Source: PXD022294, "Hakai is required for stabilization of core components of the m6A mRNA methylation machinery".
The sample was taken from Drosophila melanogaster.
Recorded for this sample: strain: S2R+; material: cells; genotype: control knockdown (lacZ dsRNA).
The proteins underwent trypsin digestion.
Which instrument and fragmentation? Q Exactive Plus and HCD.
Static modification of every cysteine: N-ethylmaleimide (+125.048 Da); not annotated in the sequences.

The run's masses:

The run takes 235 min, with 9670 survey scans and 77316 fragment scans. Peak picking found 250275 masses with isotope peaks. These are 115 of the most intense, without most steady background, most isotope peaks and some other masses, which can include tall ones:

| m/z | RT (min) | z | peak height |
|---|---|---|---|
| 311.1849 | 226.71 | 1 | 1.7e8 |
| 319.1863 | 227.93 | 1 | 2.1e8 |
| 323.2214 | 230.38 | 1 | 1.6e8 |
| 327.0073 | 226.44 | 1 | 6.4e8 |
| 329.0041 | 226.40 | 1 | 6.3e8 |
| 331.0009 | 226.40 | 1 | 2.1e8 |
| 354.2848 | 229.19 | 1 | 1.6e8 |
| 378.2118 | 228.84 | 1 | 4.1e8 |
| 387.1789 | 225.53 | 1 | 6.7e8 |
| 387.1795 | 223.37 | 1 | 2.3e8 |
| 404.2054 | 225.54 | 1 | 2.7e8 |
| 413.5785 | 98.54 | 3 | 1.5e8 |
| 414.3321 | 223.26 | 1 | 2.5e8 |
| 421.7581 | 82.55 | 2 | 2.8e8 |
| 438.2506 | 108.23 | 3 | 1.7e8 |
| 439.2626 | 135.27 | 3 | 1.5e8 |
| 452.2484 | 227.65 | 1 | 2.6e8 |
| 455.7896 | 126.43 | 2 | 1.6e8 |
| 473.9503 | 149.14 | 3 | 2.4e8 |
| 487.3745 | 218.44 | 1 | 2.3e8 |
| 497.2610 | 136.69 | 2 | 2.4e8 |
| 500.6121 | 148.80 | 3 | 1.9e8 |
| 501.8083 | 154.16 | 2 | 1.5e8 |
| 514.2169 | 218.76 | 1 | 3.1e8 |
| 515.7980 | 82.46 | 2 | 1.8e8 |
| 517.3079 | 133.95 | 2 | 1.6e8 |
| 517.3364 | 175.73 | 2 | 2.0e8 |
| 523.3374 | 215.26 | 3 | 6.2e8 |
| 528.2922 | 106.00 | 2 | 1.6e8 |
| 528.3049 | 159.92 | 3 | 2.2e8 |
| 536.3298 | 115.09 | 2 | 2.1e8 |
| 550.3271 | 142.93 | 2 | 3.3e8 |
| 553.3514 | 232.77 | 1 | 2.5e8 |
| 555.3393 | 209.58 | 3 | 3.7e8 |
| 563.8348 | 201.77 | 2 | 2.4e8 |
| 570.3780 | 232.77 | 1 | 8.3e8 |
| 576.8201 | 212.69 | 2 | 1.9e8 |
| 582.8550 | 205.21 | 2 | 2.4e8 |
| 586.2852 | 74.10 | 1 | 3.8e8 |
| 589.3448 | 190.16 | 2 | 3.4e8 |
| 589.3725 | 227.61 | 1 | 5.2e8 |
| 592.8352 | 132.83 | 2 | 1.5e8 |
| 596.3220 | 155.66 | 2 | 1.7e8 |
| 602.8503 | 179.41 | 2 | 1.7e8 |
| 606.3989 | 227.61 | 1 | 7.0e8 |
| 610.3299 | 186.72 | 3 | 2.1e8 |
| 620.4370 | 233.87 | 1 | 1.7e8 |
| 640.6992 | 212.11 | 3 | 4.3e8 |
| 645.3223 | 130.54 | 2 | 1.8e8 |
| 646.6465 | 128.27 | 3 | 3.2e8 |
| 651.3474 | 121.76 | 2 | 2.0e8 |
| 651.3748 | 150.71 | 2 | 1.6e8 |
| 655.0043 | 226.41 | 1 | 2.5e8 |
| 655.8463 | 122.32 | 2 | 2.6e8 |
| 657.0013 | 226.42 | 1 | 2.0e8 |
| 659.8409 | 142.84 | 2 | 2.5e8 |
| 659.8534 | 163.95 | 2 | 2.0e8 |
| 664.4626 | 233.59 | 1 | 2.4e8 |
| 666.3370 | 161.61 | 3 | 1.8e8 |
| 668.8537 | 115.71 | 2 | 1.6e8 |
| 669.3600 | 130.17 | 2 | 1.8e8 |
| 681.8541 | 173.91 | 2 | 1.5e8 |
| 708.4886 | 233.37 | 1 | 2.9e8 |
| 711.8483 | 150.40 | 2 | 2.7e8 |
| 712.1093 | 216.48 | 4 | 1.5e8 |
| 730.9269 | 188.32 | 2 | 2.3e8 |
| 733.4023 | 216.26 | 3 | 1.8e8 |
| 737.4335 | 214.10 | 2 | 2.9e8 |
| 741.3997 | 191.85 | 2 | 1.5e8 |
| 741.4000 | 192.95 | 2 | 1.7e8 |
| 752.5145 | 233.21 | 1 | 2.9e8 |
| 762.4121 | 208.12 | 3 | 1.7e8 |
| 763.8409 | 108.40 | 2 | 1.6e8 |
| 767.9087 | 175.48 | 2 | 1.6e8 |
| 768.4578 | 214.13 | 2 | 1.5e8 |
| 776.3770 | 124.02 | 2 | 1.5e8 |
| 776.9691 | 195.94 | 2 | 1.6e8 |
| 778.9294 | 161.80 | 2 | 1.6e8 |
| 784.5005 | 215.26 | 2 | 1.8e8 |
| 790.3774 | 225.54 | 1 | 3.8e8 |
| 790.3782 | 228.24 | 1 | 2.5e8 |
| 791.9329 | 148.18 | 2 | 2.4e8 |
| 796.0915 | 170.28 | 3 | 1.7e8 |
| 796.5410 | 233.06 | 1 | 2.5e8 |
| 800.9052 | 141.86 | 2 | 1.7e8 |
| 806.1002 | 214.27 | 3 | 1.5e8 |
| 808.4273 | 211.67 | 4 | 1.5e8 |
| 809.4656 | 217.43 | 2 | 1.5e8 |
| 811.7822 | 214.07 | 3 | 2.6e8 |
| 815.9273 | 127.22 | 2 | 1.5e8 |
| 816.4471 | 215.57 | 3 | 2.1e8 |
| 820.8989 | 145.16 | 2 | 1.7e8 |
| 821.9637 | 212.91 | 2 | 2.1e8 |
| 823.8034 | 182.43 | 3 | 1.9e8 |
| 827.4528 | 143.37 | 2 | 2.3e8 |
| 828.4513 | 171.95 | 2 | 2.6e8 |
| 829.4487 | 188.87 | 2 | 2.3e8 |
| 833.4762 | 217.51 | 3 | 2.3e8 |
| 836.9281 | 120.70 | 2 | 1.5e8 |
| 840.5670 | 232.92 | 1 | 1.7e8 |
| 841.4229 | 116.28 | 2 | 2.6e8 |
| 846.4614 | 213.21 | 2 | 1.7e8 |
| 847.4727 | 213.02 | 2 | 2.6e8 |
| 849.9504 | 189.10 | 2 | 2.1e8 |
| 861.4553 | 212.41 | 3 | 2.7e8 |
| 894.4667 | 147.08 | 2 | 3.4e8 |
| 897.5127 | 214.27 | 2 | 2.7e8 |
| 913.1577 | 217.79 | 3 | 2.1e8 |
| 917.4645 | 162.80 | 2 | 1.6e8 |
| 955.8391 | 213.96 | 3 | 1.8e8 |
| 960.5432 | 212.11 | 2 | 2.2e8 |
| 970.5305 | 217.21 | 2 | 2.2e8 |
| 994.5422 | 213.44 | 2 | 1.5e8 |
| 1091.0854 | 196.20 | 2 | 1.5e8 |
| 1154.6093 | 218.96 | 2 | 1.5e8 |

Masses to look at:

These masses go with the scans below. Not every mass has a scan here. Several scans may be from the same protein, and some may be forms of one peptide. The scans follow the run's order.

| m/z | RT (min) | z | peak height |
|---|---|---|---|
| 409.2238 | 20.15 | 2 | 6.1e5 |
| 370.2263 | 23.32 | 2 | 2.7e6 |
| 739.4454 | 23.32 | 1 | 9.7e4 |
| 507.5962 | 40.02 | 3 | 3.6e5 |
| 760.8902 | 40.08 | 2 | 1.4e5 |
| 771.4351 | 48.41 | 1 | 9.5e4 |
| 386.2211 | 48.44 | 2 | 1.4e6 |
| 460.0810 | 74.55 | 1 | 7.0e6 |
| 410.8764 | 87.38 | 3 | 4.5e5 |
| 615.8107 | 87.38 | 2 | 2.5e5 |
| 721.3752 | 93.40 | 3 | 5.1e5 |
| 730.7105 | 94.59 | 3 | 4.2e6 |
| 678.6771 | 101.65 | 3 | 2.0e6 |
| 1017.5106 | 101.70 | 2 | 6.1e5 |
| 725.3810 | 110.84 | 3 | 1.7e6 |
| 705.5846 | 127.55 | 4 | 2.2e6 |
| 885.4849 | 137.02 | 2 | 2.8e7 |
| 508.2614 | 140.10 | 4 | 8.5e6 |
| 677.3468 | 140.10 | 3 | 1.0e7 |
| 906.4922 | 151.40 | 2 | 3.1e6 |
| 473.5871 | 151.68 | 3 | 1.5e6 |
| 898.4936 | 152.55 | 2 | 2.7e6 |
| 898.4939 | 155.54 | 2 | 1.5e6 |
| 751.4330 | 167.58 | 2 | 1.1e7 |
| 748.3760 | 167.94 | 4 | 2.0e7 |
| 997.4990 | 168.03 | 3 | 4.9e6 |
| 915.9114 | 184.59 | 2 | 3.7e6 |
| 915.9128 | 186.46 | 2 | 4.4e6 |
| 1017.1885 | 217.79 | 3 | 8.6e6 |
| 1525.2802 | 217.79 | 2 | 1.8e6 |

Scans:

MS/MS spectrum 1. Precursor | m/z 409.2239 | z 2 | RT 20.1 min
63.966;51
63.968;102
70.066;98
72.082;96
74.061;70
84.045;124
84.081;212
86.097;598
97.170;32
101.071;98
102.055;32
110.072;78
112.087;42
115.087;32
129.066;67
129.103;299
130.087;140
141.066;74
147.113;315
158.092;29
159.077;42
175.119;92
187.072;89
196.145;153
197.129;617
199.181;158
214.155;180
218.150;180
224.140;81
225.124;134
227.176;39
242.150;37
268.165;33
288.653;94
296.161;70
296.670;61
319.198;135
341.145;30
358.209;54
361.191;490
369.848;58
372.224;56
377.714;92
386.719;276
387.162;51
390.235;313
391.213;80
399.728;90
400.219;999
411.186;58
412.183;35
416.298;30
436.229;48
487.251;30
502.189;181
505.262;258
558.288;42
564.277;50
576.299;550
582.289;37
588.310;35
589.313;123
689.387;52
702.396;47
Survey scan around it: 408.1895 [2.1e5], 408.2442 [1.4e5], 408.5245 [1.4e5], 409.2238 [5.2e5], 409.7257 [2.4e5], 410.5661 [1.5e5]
Best match: QLADATAK (99%)
Assigned peaks: y1 at 147.113, y2 at 218.150, y3 at 319.198, y4 at 390.235, y5 at 505.262, y6 at 576.299, y6 2+ at 288.653, y7 at 689.387, b2 at 242.150, y1-H2O at 129.103, y1-NH3 at 130.087, y4-H2O at 372.224, y5-H2O at 487.251, y6-H2O at 558.288, b2-H2O at 224.140, b2-NH3 at 225.124, b3-NH3 at 296.161, b4-NH3 at 411.186, b6-H2O at 582.289, a1 at 101.071, a2 at 214.155, parent-H2O 2+ at 400.219, int. AD-CO at 159.077, int. AD at 187.072, T immonium at 74.061, Q-NH3 immonium at 84.045, K-NH3 immonium at 84.081, L/I immonium at 86.097

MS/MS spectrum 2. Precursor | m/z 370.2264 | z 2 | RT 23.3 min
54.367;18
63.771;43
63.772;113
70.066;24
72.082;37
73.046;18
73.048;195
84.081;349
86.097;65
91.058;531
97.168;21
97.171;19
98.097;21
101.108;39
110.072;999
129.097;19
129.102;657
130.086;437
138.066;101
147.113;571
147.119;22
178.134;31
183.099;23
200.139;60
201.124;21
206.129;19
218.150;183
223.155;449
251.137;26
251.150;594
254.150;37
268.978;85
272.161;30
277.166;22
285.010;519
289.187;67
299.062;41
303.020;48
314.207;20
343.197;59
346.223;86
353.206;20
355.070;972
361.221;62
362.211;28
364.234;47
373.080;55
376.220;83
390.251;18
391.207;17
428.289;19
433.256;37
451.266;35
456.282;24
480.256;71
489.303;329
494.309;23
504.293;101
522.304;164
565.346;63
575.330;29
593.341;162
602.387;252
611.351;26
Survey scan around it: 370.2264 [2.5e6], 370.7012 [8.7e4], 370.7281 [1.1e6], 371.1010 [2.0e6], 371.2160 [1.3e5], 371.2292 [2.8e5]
Best match: HLLSAAK (99%)
Assigned peaks: y1 at 147.113, y2 at 218.150, y3 at 289.187, y4 at 376.220, y5 at 489.303, y6 at 602.387, b2 at 251.150, b3 at 364.234, b4 at 451.266, b5 at 522.304, b6 at 593.341, y1-H2O at 129.102, y1-NH3 at 130.086, y2-H2O at 200.139, y2-NH3 at 201.124, y3-NH3 at 272.161, b3-H2O at 346.223, b4-H2O at 433.256, b5-H2O at 504.293, b6-H2O at 575.330, a2 at 223.155, a5 at 494.309, a6 at 565.346, parent-H2O 2+ at 361.221, int. LLS at 314.207, int. LSAA at 343.197, K-NH3 immonium at 84.081, L/I immonium at 86.097, K immonium at 101.108, H immonium at 110.072

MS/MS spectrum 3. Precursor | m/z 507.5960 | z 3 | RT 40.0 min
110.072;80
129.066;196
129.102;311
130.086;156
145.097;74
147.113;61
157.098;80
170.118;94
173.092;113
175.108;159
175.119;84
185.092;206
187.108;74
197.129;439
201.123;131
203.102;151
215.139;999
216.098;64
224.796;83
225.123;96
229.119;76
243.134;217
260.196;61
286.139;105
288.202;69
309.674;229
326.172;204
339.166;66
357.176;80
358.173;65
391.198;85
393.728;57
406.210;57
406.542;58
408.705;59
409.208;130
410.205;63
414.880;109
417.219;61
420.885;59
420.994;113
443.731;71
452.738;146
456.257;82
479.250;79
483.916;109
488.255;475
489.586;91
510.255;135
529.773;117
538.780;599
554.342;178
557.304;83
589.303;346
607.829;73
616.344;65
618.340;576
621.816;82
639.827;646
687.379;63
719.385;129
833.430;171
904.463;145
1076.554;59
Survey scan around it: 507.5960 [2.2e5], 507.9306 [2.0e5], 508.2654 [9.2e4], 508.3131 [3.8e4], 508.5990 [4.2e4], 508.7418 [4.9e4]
Best match: EITTTAANTPAM[Oxidation]KR (99%)
Assigned peaks: y1 at 175.119, y5 at 618.340, y5 2+ at 309.674, y6 at 719.385, y7 at 833.430, y7 2+ at 417.219, y8 at 904.463, y8 2+ at 452.738, y9 2+ at 488.255, y10 at 1076.554, y10 2+ at 538.780, y11 2+ at 589.303, y12 2+ at 639.827, b2 at 243.134, y5-CH4SO at 554.342, y7-NH3 2+ at 408.705, y8-H2O 2+ at 443.731, y9-CH4SO 2+ at 456.257, y9-H2O 2+ at 479.250, y10-H2O 2+ at 529.773, y11-CH4SO 2+ at 557.304, y12-CH4SO 2+ at 607.829, b2-H2O at 225.123, b3-H2O at 326.172, a2 at 215.139, int. TA-CO at 145.097, int. TA at 173.092, int. TT-CO at 175.108, int. TT-H2O at 185.092, int. TT at 203.102, int. NT at 216.098, int. TAAN at 358.173

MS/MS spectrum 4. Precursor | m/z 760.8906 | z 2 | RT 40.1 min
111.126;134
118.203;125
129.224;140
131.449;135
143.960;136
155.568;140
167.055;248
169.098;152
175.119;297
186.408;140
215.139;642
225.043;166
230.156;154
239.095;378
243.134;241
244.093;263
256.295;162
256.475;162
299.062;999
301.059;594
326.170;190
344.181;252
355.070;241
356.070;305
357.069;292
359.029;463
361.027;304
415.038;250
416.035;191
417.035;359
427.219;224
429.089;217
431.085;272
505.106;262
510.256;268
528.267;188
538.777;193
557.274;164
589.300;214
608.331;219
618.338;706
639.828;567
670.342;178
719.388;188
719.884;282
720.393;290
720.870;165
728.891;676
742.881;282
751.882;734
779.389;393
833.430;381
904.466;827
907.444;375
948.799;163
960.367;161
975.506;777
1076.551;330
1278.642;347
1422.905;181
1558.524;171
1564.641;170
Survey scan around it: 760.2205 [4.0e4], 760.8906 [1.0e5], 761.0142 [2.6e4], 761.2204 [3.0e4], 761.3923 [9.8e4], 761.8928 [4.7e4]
The same neutral mass as scan 3, at another charge and at about the same time. Recurring here: scan 3's y5, y6, y7, y8, y10, y10 2+, y11 2+ and y12 2+.
Best match: EITTTAANTPAM[Oxidation]KR (99%)
Assigned peaks: y1 at 175.119, y5 at 618.338, y6 at 719.388, y7 at 833.430, y8 at 904.466, y9 at 975.506, y10 at 1076.551, y10 2+ at 538.777, y11 2+ at 589.300, y12 at 1278.642, y12 2+ at 639.828, b2 at 243.134, b3 at 344.181, b3-H2O at 326.170, b4-H2O at 427.219, b5-H2O at 528.267, b7-H2O at 670.342, a2 at 215.139, parent-CH4SO 2+ at 728.891, parent-H2O 2+ at 751.882

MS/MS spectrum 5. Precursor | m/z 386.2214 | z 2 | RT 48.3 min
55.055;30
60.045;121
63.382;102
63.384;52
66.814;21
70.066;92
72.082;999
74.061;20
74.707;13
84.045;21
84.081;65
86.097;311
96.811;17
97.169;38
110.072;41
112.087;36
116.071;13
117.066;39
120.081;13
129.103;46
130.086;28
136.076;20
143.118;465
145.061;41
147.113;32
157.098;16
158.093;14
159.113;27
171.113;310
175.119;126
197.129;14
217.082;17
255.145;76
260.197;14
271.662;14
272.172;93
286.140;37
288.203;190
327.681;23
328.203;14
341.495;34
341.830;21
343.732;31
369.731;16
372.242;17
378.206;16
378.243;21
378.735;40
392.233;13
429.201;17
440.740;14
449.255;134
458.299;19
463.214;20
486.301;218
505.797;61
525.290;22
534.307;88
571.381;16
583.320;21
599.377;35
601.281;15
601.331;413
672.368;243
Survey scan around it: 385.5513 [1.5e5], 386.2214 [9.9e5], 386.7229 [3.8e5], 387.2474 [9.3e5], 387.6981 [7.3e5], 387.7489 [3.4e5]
Best match: VADTIPR (90%)
Assigned peaks: y1 at 175.119, y2 at 272.172, y4 at 486.301, y5 at 601.331, y6 at 672.368, b2 at 171.113, b3 at 286.140, y1-NH3 at 158.093, y2-NH3 at 255.145, y5-H2O at 583.320, y6-H2O 2+ at 327.681, a2 at 143.118, int. DT at 217.082, P immonium at 70.066, V immonium at 72.082, T immonium at 74.061, L/I immonium at 86.097, R-NH3 immonium at 112.087

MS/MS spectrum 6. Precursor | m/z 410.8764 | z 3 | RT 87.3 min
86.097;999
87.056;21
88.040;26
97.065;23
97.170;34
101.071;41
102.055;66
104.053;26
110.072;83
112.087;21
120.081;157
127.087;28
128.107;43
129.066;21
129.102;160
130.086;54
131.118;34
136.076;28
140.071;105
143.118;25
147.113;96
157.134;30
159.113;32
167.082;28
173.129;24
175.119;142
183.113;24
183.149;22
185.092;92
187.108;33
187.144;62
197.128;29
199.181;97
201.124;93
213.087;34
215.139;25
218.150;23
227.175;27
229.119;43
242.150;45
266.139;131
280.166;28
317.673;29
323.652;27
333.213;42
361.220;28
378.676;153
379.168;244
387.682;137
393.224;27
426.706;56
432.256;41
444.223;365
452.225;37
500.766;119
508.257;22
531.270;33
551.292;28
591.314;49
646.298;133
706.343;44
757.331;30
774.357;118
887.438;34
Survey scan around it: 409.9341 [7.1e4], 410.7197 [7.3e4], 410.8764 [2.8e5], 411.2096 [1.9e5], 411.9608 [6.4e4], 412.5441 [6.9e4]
Best match: ETLLQDCKR (99%)
Assigned peaks: y1 at 175.119, y3 at 531.270, y3 2+ at 266.139, y4 at 646.298, y4 2+ at 323.652, y5 at 774.357, y5 2+ at 387.682, y6 at 887.438, y6 2+ at 444.223, y7 2+ at 500.766, y8 2+ at 551.292, y5-NH3 at 757.331, y5-H2O 2+ at 378.676, y5-NH3 2+ at 379.168, b2-H2O at 213.087, a1 at 102.055, int. TL-CO at 187.144, int. TL-H2O at 197.128, int. LL-CO at 199.181, int. TL at 215.139, int. LL at 227.175, int. LQ at 242.150, L/I immonium at 86.097, D immonium at 88.040, Q immonium at 101.071, R-NH3 immonium at 112.087

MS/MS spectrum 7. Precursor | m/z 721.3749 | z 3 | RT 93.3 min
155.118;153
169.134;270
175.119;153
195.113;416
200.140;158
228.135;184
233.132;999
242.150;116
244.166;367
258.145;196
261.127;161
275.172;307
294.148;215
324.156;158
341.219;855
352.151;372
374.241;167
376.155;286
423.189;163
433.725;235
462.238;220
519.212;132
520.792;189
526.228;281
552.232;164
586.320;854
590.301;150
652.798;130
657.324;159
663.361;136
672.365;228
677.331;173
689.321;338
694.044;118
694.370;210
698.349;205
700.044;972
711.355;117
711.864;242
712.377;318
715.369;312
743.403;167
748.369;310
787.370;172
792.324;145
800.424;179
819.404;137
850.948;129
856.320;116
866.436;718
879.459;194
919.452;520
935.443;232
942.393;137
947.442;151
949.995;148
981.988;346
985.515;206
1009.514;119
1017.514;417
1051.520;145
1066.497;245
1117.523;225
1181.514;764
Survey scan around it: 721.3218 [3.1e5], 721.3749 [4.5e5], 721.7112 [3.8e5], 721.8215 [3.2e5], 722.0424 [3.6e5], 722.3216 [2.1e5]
Best match: KAAEELREITTTAANTPAM[Oxidation]K (90%)
Assigned peaks: y2 at 294.148, y4 at 462.238, y6 at 677.331, y7 at 748.369, y8 at 819.404, y18 2+ at 981.988, y19 2+ at 1017.514, b2 at 200.140, b9 2+ at 520.792, b12 2+ at 672.365, b14 2+ at 743.403, b15 2+ at 800.424, b16 2+ at 850.948, y18-CH4SO 2+ at 949.995, y19-CH4SO 2+ at 985.515, b12-H2O 2+ at 663.361, parent-CH4SO 3+ at 700.044, parent-H2O 3+ at 715.369
Likely co-fragmented peptide: M[Oxidation]IDM[Oxidation]GFEPDVQK, charge 2, m/z 721.32; its peaks: b2 at 261.127, y2 at 275.172, y3 at 374.241, b3 at 376.155, y5 at 586.320, b7 at 856.320, y8 at 919.452, y9 at 1066.497, y10 at 1181.514

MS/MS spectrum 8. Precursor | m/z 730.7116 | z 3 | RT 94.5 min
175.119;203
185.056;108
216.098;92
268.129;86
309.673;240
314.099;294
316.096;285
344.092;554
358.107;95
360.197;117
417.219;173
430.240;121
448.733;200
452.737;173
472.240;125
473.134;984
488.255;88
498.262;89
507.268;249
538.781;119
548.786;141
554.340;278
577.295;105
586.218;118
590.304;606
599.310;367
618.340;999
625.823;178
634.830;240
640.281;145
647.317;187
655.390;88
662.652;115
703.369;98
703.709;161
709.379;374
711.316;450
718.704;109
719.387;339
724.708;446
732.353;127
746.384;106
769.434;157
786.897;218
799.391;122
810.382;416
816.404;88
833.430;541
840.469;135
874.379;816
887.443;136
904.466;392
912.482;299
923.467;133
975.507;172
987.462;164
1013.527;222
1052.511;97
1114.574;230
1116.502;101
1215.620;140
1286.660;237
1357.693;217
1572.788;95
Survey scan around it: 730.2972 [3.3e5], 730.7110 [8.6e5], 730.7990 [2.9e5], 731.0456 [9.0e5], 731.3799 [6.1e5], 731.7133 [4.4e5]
Relative to scan 4, this peptide measures about 669.35 Da heavier. Shared peaks include that scan's y1, y5, y6, y7, y8, y9 and y10 2+. Shifted by that mass: scan 4's b2 to 912.482 (b8 here), b3 to 1013.527 (b9 here).
Best match: AAEELREITTTAANTPAM[Oxidation]KR (99%)
Assigned peaks: y1 at 175.119, y5 at 618.340, y5 2+ at 309.673, y6 at 719.387, y6 2+ at 360.197, y7 at 833.430, y7 2+ at 417.219, y8 at 904.466, y8 2+ at 452.737, y9 at 975.507, y9 2+ at 488.255, y10 2+ at 538.781, b7 at 799.391, b8 at 912.482, b9 at 1013.527, b9 2+ at 507.268, b10 at 1114.574, b11 at 1215.620, b12 at 1286.660, b13 at 1357.693, b15 at 1572.788, b15 2+ at 786.897, y5-CH4SO at 554.340, y6-CH4SO at 655.390, y7-CH4SO at 769.434, y7-NH3 at 816.404, y8-CH4SO at 840.469, y8-NH3 at 887.443, b9-H2O 2+ at 498.262, b10-H2O 2+ at 548.786, b11-H2O 2+ at 599.310, b12-H2O 2+ at 634.830, parent-CH4SO 3+ at 709.379, parent-H2O 3+ at 724.708, int. NT at 216.098

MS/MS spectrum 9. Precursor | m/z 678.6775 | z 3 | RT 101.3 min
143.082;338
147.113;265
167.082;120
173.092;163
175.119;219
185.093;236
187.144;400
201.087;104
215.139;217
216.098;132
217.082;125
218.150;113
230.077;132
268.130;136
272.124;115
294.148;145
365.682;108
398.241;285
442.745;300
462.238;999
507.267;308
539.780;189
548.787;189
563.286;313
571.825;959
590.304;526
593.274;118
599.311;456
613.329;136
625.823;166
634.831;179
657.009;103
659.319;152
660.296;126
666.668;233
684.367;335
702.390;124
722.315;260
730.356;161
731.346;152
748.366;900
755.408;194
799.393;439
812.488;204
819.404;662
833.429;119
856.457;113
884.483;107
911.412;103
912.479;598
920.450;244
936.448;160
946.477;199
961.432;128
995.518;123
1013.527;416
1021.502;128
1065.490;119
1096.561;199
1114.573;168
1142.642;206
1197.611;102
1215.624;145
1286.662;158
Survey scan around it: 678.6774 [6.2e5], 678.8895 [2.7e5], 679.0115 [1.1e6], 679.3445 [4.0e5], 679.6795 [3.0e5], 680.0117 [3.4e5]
Compared with scan 7, this peptide measures about 128.09 Da lighter. Recurring here: that scan's y2, y4, y7 and y8.
Best match: AAEELREITTTAANTPAM[Oxidation]K (99%)
Assigned peaks: y1 at 147.113, y2 at 294.148, y4 at 462.238, y5 at 563.286, y7 at 748.366, y8 at 819.404, y9 at 920.450, y10 at 1021.502, y17 2+ at 946.477, b2 at 143.082, b3 at 272.124, b7 at 799.393, b8 at 912.479, b9 at 1013.527, b9 2+ at 507.267, b10 at 1114.573, b11 at 1215.624, b12 at 1286.662, y4-CH4SO at 398.241, y6-CH4SO at 613.329, y6-H2O at 659.319, y7-CH4SO at 684.367, y7-H2O at 730.356, y7-NH3 at 731.346, y7-H2O 2+ at 365.682, y8-CH4SO at 755.408, y9-CH4SO at 856.457, b9-H2O at 995.518, b10-H2O at 1096.561, b10-H2O 2+ at 548.787, b11-H2O at 1197.611, b11-H2O 2+ at 599.311, b12-H2O 2+ at 634.831, a8 at 884.483, int. TA at 173.092, int. IT-CO at 187.144, int. AE at 201.087, int. IT at 215.139, int. NT at 216.098

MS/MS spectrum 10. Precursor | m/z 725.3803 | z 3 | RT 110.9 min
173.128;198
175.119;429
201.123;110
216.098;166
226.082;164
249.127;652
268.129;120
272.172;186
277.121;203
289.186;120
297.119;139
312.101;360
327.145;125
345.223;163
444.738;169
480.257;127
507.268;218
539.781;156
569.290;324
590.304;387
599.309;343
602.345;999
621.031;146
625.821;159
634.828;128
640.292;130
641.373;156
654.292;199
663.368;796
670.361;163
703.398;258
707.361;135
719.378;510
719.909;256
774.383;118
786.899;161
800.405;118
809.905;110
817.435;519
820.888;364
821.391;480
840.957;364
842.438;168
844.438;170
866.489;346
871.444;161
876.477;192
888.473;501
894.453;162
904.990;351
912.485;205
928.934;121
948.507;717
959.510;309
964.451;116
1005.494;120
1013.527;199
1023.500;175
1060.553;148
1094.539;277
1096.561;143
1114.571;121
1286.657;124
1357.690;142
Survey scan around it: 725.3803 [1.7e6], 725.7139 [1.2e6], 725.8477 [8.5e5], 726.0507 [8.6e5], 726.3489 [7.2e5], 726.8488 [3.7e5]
Against scan 8, the neutral mass is about 15.99 Da lighter. The peaks in common include that scan's b8, b9, b9 2+, b10, b12, b13, b15 2+ and y1. Shifted by that mass, divided by the ion's charge: that scan's y5 to 602.345, y6 to 703.398, y7 to 817.435, y8 to 888.473, y8 2+ to 444.738.
Best match: AAEELREITTTAANTPAMKR (99%)
Assigned peaks: y1 at 175.119, y5 at 602.345, y6 at 703.398, y7 at 817.435, y8 at 888.473, y8 2+ at 444.738, y9 at 959.510, y9 2+ at 480.257, y10 at 1060.553, b6 at 670.361, b8 at 912.485, b9 at 1013.527, b9 2+ at 507.268, b10 at 1114.571, b12 at 1286.657, b13 at 1357.690, b15 2+ at 786.899, y7-NH3 at 800.405, y8-NH3 at 871.444, b10-H2O at 1096.561, b11-H2O 2+ at 599.309, b12-H2O 2+ at 634.828, parent-H2O 3+ at 719.378

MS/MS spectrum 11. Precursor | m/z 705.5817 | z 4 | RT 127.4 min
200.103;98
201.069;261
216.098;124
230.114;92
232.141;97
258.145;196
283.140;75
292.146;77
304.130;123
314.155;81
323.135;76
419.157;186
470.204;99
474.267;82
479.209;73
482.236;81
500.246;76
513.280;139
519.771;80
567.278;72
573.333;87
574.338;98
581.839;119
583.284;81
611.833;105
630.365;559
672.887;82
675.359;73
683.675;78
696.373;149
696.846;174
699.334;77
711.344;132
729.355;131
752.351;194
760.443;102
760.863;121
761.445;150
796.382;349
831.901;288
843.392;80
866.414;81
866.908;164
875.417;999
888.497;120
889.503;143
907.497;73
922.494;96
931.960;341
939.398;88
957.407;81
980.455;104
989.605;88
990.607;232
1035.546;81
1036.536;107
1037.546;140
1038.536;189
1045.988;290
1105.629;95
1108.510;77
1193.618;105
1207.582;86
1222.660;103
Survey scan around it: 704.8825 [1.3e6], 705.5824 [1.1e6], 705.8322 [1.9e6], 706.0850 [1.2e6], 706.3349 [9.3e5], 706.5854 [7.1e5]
Best match: QAASAATQCISAAQNAVQHSQDHQTK (99%)
Assigned peaks: y4 at 513.280, y7 at 843.392, y8 at 980.455, y9 at 1108.510, y10 at 1207.582, y13 2+ at 760.863, y14 2+ at 796.382, y15 2+ at 831.901, y16 2+ at 875.417, y17 2+ at 931.960, y18 2+ at 1045.988, b2 at 200.103, b6 at 500.246, b8 at 729.355, b9 at 957.407, y13-NH3 2+ at 752.351, y16-H2O 2+ at 866.414, y16-NH3 2+ at 866.908, b6-H2O at 482.236, b7-H2O at 583.284, b8-H2O at 711.344, b9-H2O at 939.398, int. SQ at 216.098, int. TQ at 230.114, int. QCI at 470.204

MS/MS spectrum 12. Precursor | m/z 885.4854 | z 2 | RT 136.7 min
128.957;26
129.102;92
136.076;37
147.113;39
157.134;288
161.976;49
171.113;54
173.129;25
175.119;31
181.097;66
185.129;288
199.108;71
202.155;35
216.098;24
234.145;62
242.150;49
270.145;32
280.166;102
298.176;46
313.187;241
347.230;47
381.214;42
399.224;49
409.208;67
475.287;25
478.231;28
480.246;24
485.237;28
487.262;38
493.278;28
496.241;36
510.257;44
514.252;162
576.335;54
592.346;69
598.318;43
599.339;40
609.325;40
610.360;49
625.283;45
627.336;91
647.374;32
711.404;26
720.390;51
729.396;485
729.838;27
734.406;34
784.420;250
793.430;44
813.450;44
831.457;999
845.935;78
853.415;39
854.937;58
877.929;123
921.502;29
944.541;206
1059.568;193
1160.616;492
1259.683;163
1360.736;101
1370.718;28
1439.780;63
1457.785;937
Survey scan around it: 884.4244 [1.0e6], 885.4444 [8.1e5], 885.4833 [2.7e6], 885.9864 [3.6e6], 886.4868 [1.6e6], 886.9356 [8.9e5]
Best match: ALQPTVTDIPSATQLSK (99%)
Assigned peaks: y1 at 147.113, y2 at 234.145, y3 at 347.230, y4 at 475.287, y5 at 576.335, y6 at 647.374, y7 at 734.406, y8 at 831.457, y9 at 944.541, y10 at 1059.568, y11 at 1160.616, y12 at 1259.683, y13 at 1360.736, y14 at 1457.785, y14 2+ at 729.396, y15 2+ at 793.430, b2 at 185.129, b3 at 313.187, b6 at 610.360, b7 at 711.404, y1-H2O at 129.102, y8-H2O at 813.450, y14-H2O at 1439.780, y14-H2O 2+ at 720.390, y15-H2O 2+ at 784.420, b5-H2O at 493.278, b6-H2O at 592.346, b9-H2O at 921.502, a2 at 157.134, int. PT-CO at 171.113, int. PT-H2O at 181.097, int. PT at 199.108, int. LQ at 242.150, int. PTV-H2O at 280.166, int. PTV at 298.176, int. PTVT at 399.224, int. PSATQ at 485.237, int. PTVTD at 514.252, int. PSATQL at 598.318, int. PTVTDI at 627.336

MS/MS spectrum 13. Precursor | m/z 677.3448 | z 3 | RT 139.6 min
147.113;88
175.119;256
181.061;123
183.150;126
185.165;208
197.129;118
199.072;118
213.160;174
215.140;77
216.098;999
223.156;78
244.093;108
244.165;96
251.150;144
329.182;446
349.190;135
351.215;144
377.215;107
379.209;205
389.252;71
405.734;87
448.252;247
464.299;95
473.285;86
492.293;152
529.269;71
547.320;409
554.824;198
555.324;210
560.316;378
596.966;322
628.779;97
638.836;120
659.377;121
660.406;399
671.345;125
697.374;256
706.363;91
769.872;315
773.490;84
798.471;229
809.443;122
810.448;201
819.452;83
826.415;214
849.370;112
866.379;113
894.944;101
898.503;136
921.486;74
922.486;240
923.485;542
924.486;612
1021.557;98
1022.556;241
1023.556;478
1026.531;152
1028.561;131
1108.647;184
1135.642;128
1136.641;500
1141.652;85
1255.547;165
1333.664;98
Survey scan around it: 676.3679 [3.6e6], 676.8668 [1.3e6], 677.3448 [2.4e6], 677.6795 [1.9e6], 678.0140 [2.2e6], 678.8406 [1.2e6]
Best match: GALHLGQCVSELHSVAQR (99%)
Assigned peaks: y1 at 175.119, y4 at 473.285, y5 at 560.316, y6 at 697.374, y6 2+ at 349.190, y7 2+ at 405.734, y9 at 1026.531, y13 2+ at 769.872, y14 2+ at 826.415, y15 2+ at 894.944, y15 3+ at 596.966, b4 at 379.209, b5 at 492.293, b12 at 1333.664, y8-H2O at 921.486, a4 at 351.215, a5 at 464.299, parent-H2O 3+ at 671.345

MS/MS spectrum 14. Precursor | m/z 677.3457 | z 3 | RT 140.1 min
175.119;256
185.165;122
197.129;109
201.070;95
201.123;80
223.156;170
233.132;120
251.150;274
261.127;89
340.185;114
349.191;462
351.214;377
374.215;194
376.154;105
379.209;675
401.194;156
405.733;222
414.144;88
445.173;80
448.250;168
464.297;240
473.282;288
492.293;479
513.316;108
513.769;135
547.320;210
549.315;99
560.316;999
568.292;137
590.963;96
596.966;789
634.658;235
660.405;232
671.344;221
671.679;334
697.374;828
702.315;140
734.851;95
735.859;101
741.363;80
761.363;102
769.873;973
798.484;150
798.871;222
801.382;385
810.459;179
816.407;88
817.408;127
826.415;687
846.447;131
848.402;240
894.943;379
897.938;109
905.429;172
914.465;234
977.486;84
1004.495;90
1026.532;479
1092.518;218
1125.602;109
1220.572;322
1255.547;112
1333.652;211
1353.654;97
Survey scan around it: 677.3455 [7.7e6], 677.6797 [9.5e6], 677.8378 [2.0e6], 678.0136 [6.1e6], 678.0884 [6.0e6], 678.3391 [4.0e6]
The same precursor as scan 13 and at about the same time. Shared peaks include that scan's y6, y6 2+, y7 2+, y9, y13 2+, y14 2+, y15 2+ and y15 3+.
Best match: GALHLGQCVSELHSVAQR (99%)
Assigned peaks: y1 at 175.119, y3 at 374.215, y4 at 473.282, y5 at 560.316, y6 at 697.374, y6 2+ at 349.191, y7 at 810.459, y7 2+ at 405.733, y9 at 1026.532, y9 2+ at 513.769, y10 at 1125.602, y11 at 1353.654, y12 2+ at 741.363, y13 2+ at 769.873, y14 2+ at 826.415, y15 2+ at 894.943, y15 3+ at 596.966, y16 3+ at 634.658, b4 at 379.209, b5 at 492.293, b6 at 549.315, b8 at 905.429, b9 at 1004.495, b11 at 1220.572, b12 at 1333.652, b13 2+ at 735.859, y6-H2O 2+ at 340.185, y13-NH3 2+ at 761.363, y14-H2O 2+ at 817.408, a4 at 351.214, a5 at 464.297, parent-H2O 3+ at 671.344, int. LH-CO at 223.156, int. LH at 251.150, int. GQC at 414.144, parent-H2O 3+ isotope at 671.679

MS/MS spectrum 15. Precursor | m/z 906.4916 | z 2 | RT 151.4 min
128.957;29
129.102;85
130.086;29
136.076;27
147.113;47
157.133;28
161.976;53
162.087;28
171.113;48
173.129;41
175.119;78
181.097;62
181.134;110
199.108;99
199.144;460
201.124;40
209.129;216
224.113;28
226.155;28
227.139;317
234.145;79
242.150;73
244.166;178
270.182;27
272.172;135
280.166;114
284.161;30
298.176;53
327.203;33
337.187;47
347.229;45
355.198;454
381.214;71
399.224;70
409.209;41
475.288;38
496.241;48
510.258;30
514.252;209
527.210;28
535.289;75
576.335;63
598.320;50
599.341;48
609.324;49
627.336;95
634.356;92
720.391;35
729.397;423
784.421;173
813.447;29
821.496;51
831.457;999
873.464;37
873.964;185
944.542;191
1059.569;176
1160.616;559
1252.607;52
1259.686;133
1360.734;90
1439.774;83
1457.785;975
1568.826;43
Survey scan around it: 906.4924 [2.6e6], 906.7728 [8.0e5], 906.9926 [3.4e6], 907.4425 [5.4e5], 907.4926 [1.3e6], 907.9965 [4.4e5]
Relative to scan 12, the neutral mass is about 42.01 Da heavier. Recurring here: scan 12's y8, y9, y10, y11, y12, y13, y14 and y14 2+. Moved by the same mass: scan 12's b2 to 227.139, b3 to 355.198.
Best match: [Acetyl]-ALQPTVTDIPSATQLSK (80%)
Assigned peaks: y1 at 147.113, y2 at 234.145, y3 at 347.229, y4 at 475.288, y5 at 576.335, y8 at 831.457, y9 at 944.542, y10 at 1059.569, y11 at 1160.616, y12 at 1259.686, y13 at 1360.734, y14 at 1457.785, y14 2+ at 729.397, b2 at 227.139, b3 at 355.198, y1-H2O at 129.102, y1-NH3 at 130.086, y8-H2O at 813.447, y14-H2O at 1439.774, y14-H2O 2+ at 720.391, y15-NH3 at 1568.826, y15-H2O 2+ at 784.421, b2-H2O at 209.129, b3-H2O at 337.187, b5-H2O at 535.289, b6-H2O at 634.356, a2 at 199.144, a3 at 327.203, int. PT-CO at 171.113, int. TV-CO at 173.129, int. PT-H2O at 181.097, int. PT at 199.108, int. TV at 201.124, int. LQ at 242.150, int. PTV-H2O at 280.166, int. PTV at 298.176, int. PTVT at 399.224, int. PTVTD at 514.252, int. PSATQL at 598.320, int. PTVTDI at 627.336

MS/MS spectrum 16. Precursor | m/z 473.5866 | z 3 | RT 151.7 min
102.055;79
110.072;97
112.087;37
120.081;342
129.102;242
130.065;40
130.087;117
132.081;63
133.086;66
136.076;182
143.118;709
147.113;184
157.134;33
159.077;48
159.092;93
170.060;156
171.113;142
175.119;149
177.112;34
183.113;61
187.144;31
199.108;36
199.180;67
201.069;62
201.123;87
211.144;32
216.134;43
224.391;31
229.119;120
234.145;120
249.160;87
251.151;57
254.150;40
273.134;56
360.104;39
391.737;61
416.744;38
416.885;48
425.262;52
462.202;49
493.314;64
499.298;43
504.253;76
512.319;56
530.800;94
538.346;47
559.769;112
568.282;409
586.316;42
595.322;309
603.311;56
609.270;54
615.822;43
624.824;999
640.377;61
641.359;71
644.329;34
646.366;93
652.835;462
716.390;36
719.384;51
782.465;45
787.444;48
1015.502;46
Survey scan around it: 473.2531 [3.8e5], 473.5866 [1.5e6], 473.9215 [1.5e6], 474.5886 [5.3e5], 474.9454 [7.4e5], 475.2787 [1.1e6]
Best match: GLIQRLEFCSK (99%)
Assigned peaks: y1 at 147.113, y2 at 234.145, y3 at 462.202, y4 at 609.270, y7 2+ at 504.253, y8 2+ at 568.282, y9 2+ at 624.824, y9 3+ at 416.885, b2 at 171.113, y1-H2O at 129.102, y1-NH3 at 130.087, y2-H2O at 216.134, y8-NH3 2+ at 559.769, y9-H2O 2+ at 615.822, a2 at 143.118, E immonium at 102.055, R-NH3 immonium at 112.087, F immonium at 120.081

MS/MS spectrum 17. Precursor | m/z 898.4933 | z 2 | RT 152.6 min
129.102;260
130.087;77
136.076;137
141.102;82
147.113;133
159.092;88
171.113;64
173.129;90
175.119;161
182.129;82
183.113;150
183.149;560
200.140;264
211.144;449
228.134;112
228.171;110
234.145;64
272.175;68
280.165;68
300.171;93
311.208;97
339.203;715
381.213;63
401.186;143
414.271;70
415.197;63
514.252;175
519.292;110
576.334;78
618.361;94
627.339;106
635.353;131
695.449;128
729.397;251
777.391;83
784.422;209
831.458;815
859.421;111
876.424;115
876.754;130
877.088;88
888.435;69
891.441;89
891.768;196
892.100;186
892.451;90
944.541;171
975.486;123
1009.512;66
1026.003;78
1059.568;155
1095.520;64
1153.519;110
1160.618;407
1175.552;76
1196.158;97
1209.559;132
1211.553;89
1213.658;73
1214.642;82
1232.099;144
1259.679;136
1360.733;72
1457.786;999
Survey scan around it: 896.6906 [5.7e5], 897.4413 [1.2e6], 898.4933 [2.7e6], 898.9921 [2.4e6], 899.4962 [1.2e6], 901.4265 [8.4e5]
Relative to scan 12, the neutral mass is about 26.02 Da heavier. The peaks in common include that scan's y8, y9, y10, y11, y12, y13, y14 and y14 2+. Shifted by that mass: that scan's b2 to 211.144, b3 to 339.203.
Best match: [Delta:H(2)C(2)]-ALQPTVTDIPSATQLSK (85%)
Assigned peaks: y1 at 147.113, y2 at 234.145, y5 at 576.334, y8 at 831.458, y9 at 944.541, y10 at 1059.568, y11 at 1160.618, y12 at 1259.679, y13 at 1360.733, y14 at 1457.786, y14 2+ at 729.397, b2 at 211.144, b3 at 339.203, y1-H2O at 129.102, y1-NH3 at 130.087, y15-H2O 2+ at 784.422, b5-H2O at 519.292, b6-H2O at 618.361, a2 at 183.149, a3 at 311.208, int. PTVTD at 514.252, int. PTVTDI at 627.339

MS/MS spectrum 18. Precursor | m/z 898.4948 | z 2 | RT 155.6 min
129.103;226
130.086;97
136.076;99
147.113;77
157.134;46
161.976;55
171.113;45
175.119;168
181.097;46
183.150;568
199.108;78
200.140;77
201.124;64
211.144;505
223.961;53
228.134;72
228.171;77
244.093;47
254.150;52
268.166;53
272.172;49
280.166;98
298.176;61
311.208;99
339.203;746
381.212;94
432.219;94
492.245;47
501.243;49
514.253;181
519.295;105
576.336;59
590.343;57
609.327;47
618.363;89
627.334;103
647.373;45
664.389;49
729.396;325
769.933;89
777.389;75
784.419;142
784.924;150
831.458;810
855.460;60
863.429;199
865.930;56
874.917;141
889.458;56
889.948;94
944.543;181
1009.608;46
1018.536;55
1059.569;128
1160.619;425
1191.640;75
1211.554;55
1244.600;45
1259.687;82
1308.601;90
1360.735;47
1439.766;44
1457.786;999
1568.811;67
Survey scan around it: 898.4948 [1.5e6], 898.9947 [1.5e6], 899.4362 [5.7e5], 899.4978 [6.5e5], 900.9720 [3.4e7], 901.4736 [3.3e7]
Same precursor as scan 17, but 3 min later. Shared peaks include scan 17's y8, y9, y10, y11, y12, y13, y14 and y14 2+.
Best match: [Delta:H(2)C(2)]-ALQPTVTDIPSATQLSK (85%)
Assigned peaks: y1 at 147.113, y5 at 576.336, y6 at 647.373, y8 at 831.458, y9 at 944.543, y10 at 1059.569, y11 at 1160.619, y12 at 1259.687, y13 at 1360.735, y14 at 1457.786, y14 2+ at 729.396, b2 at 211.144, b3 at 339.203, y1-H2O at 129.103, y1-NH3 at 130.086, y14-H2O at 1439.766, y15-NH3 at 1568.811, y15-H2O 2+ at 784.419, b5-H2O at 519.295, b6-H2O at 618.363, a2 at 183.150, a3 at 311.208, int. PT-CO at 171.113, int. PT-H2O at 181.097, int. PT at 199.108, int. TV at 201.124, int. PTV-H2O at 280.166, int. PTV at 298.176, int. PTVTD at 514.253, int. PTVTDI at 627.334, y15-H2O 2+ isotope at 784.924

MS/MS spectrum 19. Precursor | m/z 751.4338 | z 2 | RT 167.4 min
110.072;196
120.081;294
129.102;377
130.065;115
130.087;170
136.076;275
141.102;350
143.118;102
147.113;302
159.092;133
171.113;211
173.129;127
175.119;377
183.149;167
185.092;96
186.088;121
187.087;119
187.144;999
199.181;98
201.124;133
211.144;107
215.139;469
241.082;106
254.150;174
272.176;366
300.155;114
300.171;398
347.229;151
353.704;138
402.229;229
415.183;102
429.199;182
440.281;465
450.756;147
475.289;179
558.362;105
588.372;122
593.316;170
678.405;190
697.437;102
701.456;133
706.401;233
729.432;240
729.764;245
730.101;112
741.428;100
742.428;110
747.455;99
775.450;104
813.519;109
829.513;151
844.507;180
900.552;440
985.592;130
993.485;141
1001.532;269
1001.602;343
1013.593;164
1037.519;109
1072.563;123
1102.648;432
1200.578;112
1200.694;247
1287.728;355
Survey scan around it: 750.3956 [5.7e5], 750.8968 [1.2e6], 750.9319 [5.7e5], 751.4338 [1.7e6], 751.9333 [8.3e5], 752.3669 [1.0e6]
Best match: TLGQTTAQLIQSIK (99%)
Assigned peaks: y1 at 147.113, y3 at 347.229, y4 at 475.289, y5 at 588.372, y6 at 701.456, y7 at 829.513, y8 at 900.552, y9 at 1001.602, y10 at 1102.648, y12 at 1287.728, b2 at 215.139, y1-H2O at 129.102, y1-NH3 at 130.087, b3-H2O at 254.150, a2 at 187.144, parent-H2O 2+ at 742.428

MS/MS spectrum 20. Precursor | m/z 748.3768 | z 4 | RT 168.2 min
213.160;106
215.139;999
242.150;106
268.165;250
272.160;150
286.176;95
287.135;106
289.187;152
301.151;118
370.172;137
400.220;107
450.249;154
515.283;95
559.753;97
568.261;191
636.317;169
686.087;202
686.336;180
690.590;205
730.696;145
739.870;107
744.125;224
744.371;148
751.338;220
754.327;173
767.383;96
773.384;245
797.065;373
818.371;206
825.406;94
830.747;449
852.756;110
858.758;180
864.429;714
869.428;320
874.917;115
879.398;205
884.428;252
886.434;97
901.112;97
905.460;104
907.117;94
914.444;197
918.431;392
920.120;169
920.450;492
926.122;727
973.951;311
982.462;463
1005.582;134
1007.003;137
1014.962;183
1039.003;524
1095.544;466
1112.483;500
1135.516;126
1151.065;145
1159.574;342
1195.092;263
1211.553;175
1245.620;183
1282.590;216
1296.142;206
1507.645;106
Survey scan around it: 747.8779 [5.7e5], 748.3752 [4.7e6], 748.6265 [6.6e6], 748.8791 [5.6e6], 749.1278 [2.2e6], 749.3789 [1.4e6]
Best match: TLGQTTAQLIQSIKGEADQQQDADM[Oxidation]KR (99%)
Assigned peaks: y3 at 450.249, y5 at 636.317, y6 at 751.338, y7 at 879.398, y9 at 1135.516, y9 2+ at 568.261, y13 at 1507.645, y13 2+ at 754.327, y14 2+ at 818.371, y15 2+ at 874.917, y16 2+ at 918.431, y17 2+ at 982.462, y18 2+ at 1039.003, y19 2+ at 1095.544, y19 3+ at 730.696, y20 2+ at 1159.574, y20 3+ at 773.384, y21 2+ at 1195.092, y21 3+ at 797.065, y22 2+ at 1245.620, y22 3+ at 830.747, y23 2+ at 1296.142, y23 3+ at 864.429, y24 3+ at 907.117, y25 3+ at 926.122, b2 at 215.139, b3 at 272.160, b4 at 400.220, y9-NH3 2+ at 559.753, y16-CH4SO 2+ at 886.434, y17-NH3 2+ at 973.951, y18-CH4SO 2+ at 1007.003, y20-NH3 2+ at 1151.065, parent-NH3 4+ at 744.125, int. QL at 242.150, int. GQT at 287.135, int. TAQ at 301.151, parent-NH3 4+ isotope at 744.371

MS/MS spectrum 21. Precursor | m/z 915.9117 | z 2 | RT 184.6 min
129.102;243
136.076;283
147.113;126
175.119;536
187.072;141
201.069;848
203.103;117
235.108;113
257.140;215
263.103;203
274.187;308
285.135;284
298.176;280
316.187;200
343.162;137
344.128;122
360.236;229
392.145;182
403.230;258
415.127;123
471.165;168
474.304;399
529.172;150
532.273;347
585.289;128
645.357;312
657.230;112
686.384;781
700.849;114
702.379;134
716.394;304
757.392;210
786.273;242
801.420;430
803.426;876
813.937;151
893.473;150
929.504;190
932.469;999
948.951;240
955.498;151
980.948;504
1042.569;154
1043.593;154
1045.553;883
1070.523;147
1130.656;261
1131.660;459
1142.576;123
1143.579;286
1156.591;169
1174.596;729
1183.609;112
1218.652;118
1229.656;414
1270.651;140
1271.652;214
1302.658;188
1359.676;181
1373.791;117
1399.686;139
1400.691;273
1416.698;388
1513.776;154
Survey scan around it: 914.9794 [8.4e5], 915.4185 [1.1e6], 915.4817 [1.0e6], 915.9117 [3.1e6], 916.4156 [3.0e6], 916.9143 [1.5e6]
Best match: DACGGQELESALEEVR (99%)
Assigned peaks: y1 at 175.119, y2 at 274.187, y3 at 403.230, y4 at 532.273, y5 at 645.357, y6 at 716.394, y7 at 803.426, y8 at 932.469, y9 at 1045.553, y10 at 1174.596, y11 at 1302.658, y12 at 1359.676, y13 at 1416.698, b2 at 187.072, b3 at 415.127, b5 at 529.172, b6 at 657.230, b7 at 786.273, y10-H2O at 1156.591, int. CGGQ at 471.165
Likely co-fragmented peptide: TTILECLKDPDVSIR, charge 2, m/z 914.48; its peaks: b2 at 203.103, b3 at 316.187, y4 at 474.304, y6 at 686.384, y8 at 929.504, b9 at 1142.576, y10 at 1270.651, y11 at 1399.686

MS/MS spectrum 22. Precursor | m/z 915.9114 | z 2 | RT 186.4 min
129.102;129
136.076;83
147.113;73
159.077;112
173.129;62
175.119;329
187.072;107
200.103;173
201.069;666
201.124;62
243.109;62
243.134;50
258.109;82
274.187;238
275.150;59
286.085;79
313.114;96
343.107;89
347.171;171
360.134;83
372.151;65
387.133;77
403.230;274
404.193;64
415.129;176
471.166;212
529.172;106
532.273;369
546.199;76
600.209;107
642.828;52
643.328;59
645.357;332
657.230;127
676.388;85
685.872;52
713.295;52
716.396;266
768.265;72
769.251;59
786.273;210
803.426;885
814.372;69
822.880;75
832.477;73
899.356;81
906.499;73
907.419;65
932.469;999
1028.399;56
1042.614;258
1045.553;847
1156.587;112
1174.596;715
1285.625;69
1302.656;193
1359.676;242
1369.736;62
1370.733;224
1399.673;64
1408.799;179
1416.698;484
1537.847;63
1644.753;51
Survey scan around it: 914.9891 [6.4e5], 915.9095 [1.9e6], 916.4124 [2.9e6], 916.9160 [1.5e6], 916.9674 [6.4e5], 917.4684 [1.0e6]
The same precursor as scan 21, but 2 min later. Recurring here: scan 21's y6, y7, y8, y9, y10, y11, y12 and y13.
Best match: DACGGQELESALEEVR (99%)
Assigned peaks: y1 at 175.119, y2 at 274.187, y3 at 403.230, y4 at 532.273, y5 at 645.357, y6 at 716.396, y7 at 803.426, y8 at 932.469, y9 at 1045.553, y10 at 1174.596, y11 at 1302.656, y12 at 1359.676, y13 at 1416.698, y14 at 1644.753, y14 2+ at 822.880, b2 at 187.072, b3 at 415.129, b5 at 529.172, b6 at 657.230, b7 at 786.273, b8 at 899.356, b9 at 1028.399, y10-H2O at 1156.587, y11-NH3 at 1285.625, y11-H2O 2+ at 642.828, y13-NH3 at 1399.673, y14-NH3 2+ at 814.372, b7-H2O at 768.265, b7-NH3 at 769.251, a2 at 159.077, a3 at 387.133, int. GGQ at 243.109, int. EL at 243.134, int. QE at 258.109, int. CG at 286.085, int. CGG at 343.107, int. GGQE at 372.151, int. CGGQ at 471.166, y11-H2O 2+ isotope at 643.328

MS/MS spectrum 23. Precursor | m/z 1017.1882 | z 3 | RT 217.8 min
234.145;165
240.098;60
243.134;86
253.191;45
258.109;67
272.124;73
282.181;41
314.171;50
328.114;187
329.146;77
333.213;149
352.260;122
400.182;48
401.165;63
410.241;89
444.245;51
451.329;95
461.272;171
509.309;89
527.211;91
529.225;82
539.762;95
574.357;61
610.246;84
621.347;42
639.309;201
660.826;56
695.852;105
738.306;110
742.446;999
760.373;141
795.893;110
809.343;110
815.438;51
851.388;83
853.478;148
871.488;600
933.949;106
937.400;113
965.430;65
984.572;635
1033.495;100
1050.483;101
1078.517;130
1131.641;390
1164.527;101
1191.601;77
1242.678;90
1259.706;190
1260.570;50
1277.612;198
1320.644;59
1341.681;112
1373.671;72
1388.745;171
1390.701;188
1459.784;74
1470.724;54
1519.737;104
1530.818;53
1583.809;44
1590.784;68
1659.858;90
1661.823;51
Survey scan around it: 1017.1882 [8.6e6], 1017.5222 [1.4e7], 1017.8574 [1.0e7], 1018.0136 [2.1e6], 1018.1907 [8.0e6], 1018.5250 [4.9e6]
Best match: AQPDDPNAQLNLIEAAEQFIEPALQVSK (99%)
Assigned peaks: y2 at 234.145, y3 at 333.213, y4 at 461.272, y5 at 574.357, y7 at 742.446, y8 at 871.488, y9 at 984.572, y10 at 1131.641, y11 at 1259.706, y12 at 1388.745, y13 at 1459.784, y14 at 1530.818, y15 at 1659.858, b5 at 527.211, b7 at 738.306, b8 at 809.343, b9 at 937.400, b10 at 1050.483, b11 at 1164.527, b12 at 1277.612, b13 at 1390.701, b14 at 1519.737, b15 at 1590.784, b16 at 1661.823, y4-NH3 at 444.245, y8-H2O at 853.478, y11-NH3 at 1242.678, y11-H2O 2+ at 621.347, b13-NH3 at 1373.671, int. EQ-H2O at 240.098, int. IE at 243.134, int. EQ at 258.109, int. EAA at 272.124, int. PAL at 282.181, int. IEA at 314.171, int. PDD at 328.114, int. AEQ at 329.146, int. AAEQ at 400.182, int. EAAE at 401.165, int. PALQ at 410.241, int. PALQV at 509.309, int. PDDPNA at 610.246

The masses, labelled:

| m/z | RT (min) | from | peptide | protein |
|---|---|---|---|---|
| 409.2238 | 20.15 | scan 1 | QLADATAK | rhea |
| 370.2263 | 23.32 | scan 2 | HLLSAAK | rhea |
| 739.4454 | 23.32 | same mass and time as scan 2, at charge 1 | HLLSAAK | rhea |
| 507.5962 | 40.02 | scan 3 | EITTTAANTPAM[Oxidation]KR | rhea |
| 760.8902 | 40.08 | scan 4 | EITTTAANTPAM[Oxidation]KR | rhea |
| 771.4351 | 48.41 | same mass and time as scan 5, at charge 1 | VADTIPR | rhea |
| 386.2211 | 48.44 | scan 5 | VADTIPR | rhea |
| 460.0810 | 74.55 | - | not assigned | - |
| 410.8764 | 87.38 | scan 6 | ETLLQDCKR | rhea |
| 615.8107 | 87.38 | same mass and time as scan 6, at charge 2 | ETLLQDCKR | rhea |
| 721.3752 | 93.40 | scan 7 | KAAEELREITTTAANTPAM[Oxidation]K | rhea |
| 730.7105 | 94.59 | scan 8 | AAEELREITTTAANTPAM[Oxidation]KR | rhea |
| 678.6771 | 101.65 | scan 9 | AAEELREITTTAANTPAM[Oxidation]K | rhea |
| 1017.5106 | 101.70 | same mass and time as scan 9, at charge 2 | AAEELREITTTAANTPAM[Oxidation]K | rhea |
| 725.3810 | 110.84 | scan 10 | AAEELREITTTAANTPAMKR | rhea |
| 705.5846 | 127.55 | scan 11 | QAASAATQCISAAQNAVQHSQDHQTK | rhea |
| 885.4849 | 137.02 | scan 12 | ALQPTVTDIPSATQLSK | rhea |
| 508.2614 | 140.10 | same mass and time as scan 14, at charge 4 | GALHLGQCVSELHSVAQR | rhea |
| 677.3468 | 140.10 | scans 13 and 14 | GALHLGQCVSELHSVAQR | rhea |
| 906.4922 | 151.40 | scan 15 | [Acetyl]-ALQPTVTDIPSATQLSK (uncertain) | rhea, if the peptide is right |
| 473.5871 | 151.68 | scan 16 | GLIQRLEFCSK | rhea |
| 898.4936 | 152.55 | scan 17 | [Delta:H(2)C(2)]-ALQPTVTDIPSATQLSK | rhea |
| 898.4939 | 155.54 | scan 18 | [Delta:H(2)C(2)]-ALQPTVTDIPSATQLSK | rhea |
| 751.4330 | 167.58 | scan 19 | TLGQTTAQLIQSIK | rhea |
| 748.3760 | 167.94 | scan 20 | TLGQTTAQLIQSIKGEADQQQDADM[Oxidation]KR | rhea |
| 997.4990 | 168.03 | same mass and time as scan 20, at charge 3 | TLGQTTAQLIQSIKGEADQQQDADM[Oxidation]KR | rhea |
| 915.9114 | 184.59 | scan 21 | DACGGQELESALEEVR | rhea |
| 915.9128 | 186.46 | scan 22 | DACGGQELESALEEVR | rhea |
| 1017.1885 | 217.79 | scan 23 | AQPDDPNAQLNLIEAAEQFIEPALQVSK | rhea |
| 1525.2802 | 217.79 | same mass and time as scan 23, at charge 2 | AQPDDPNAQLNLIEAAEQFIEPALQVSK | rhea |

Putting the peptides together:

- Scans 1, 2, 3, 4, 5, 6, 7, 8, 9, 10, 11, 12, 13, 14, 16, 17, 18, 19, 20, 21, 22 and 23: 16 peptides of Rhea, isoform B (rhea, Q9VSL8). These scans cover residues 846-887, 910-983, 993-1020, 1024-1058 and 1061-1076 of its 2836 residues. Scan 15 may belong here too.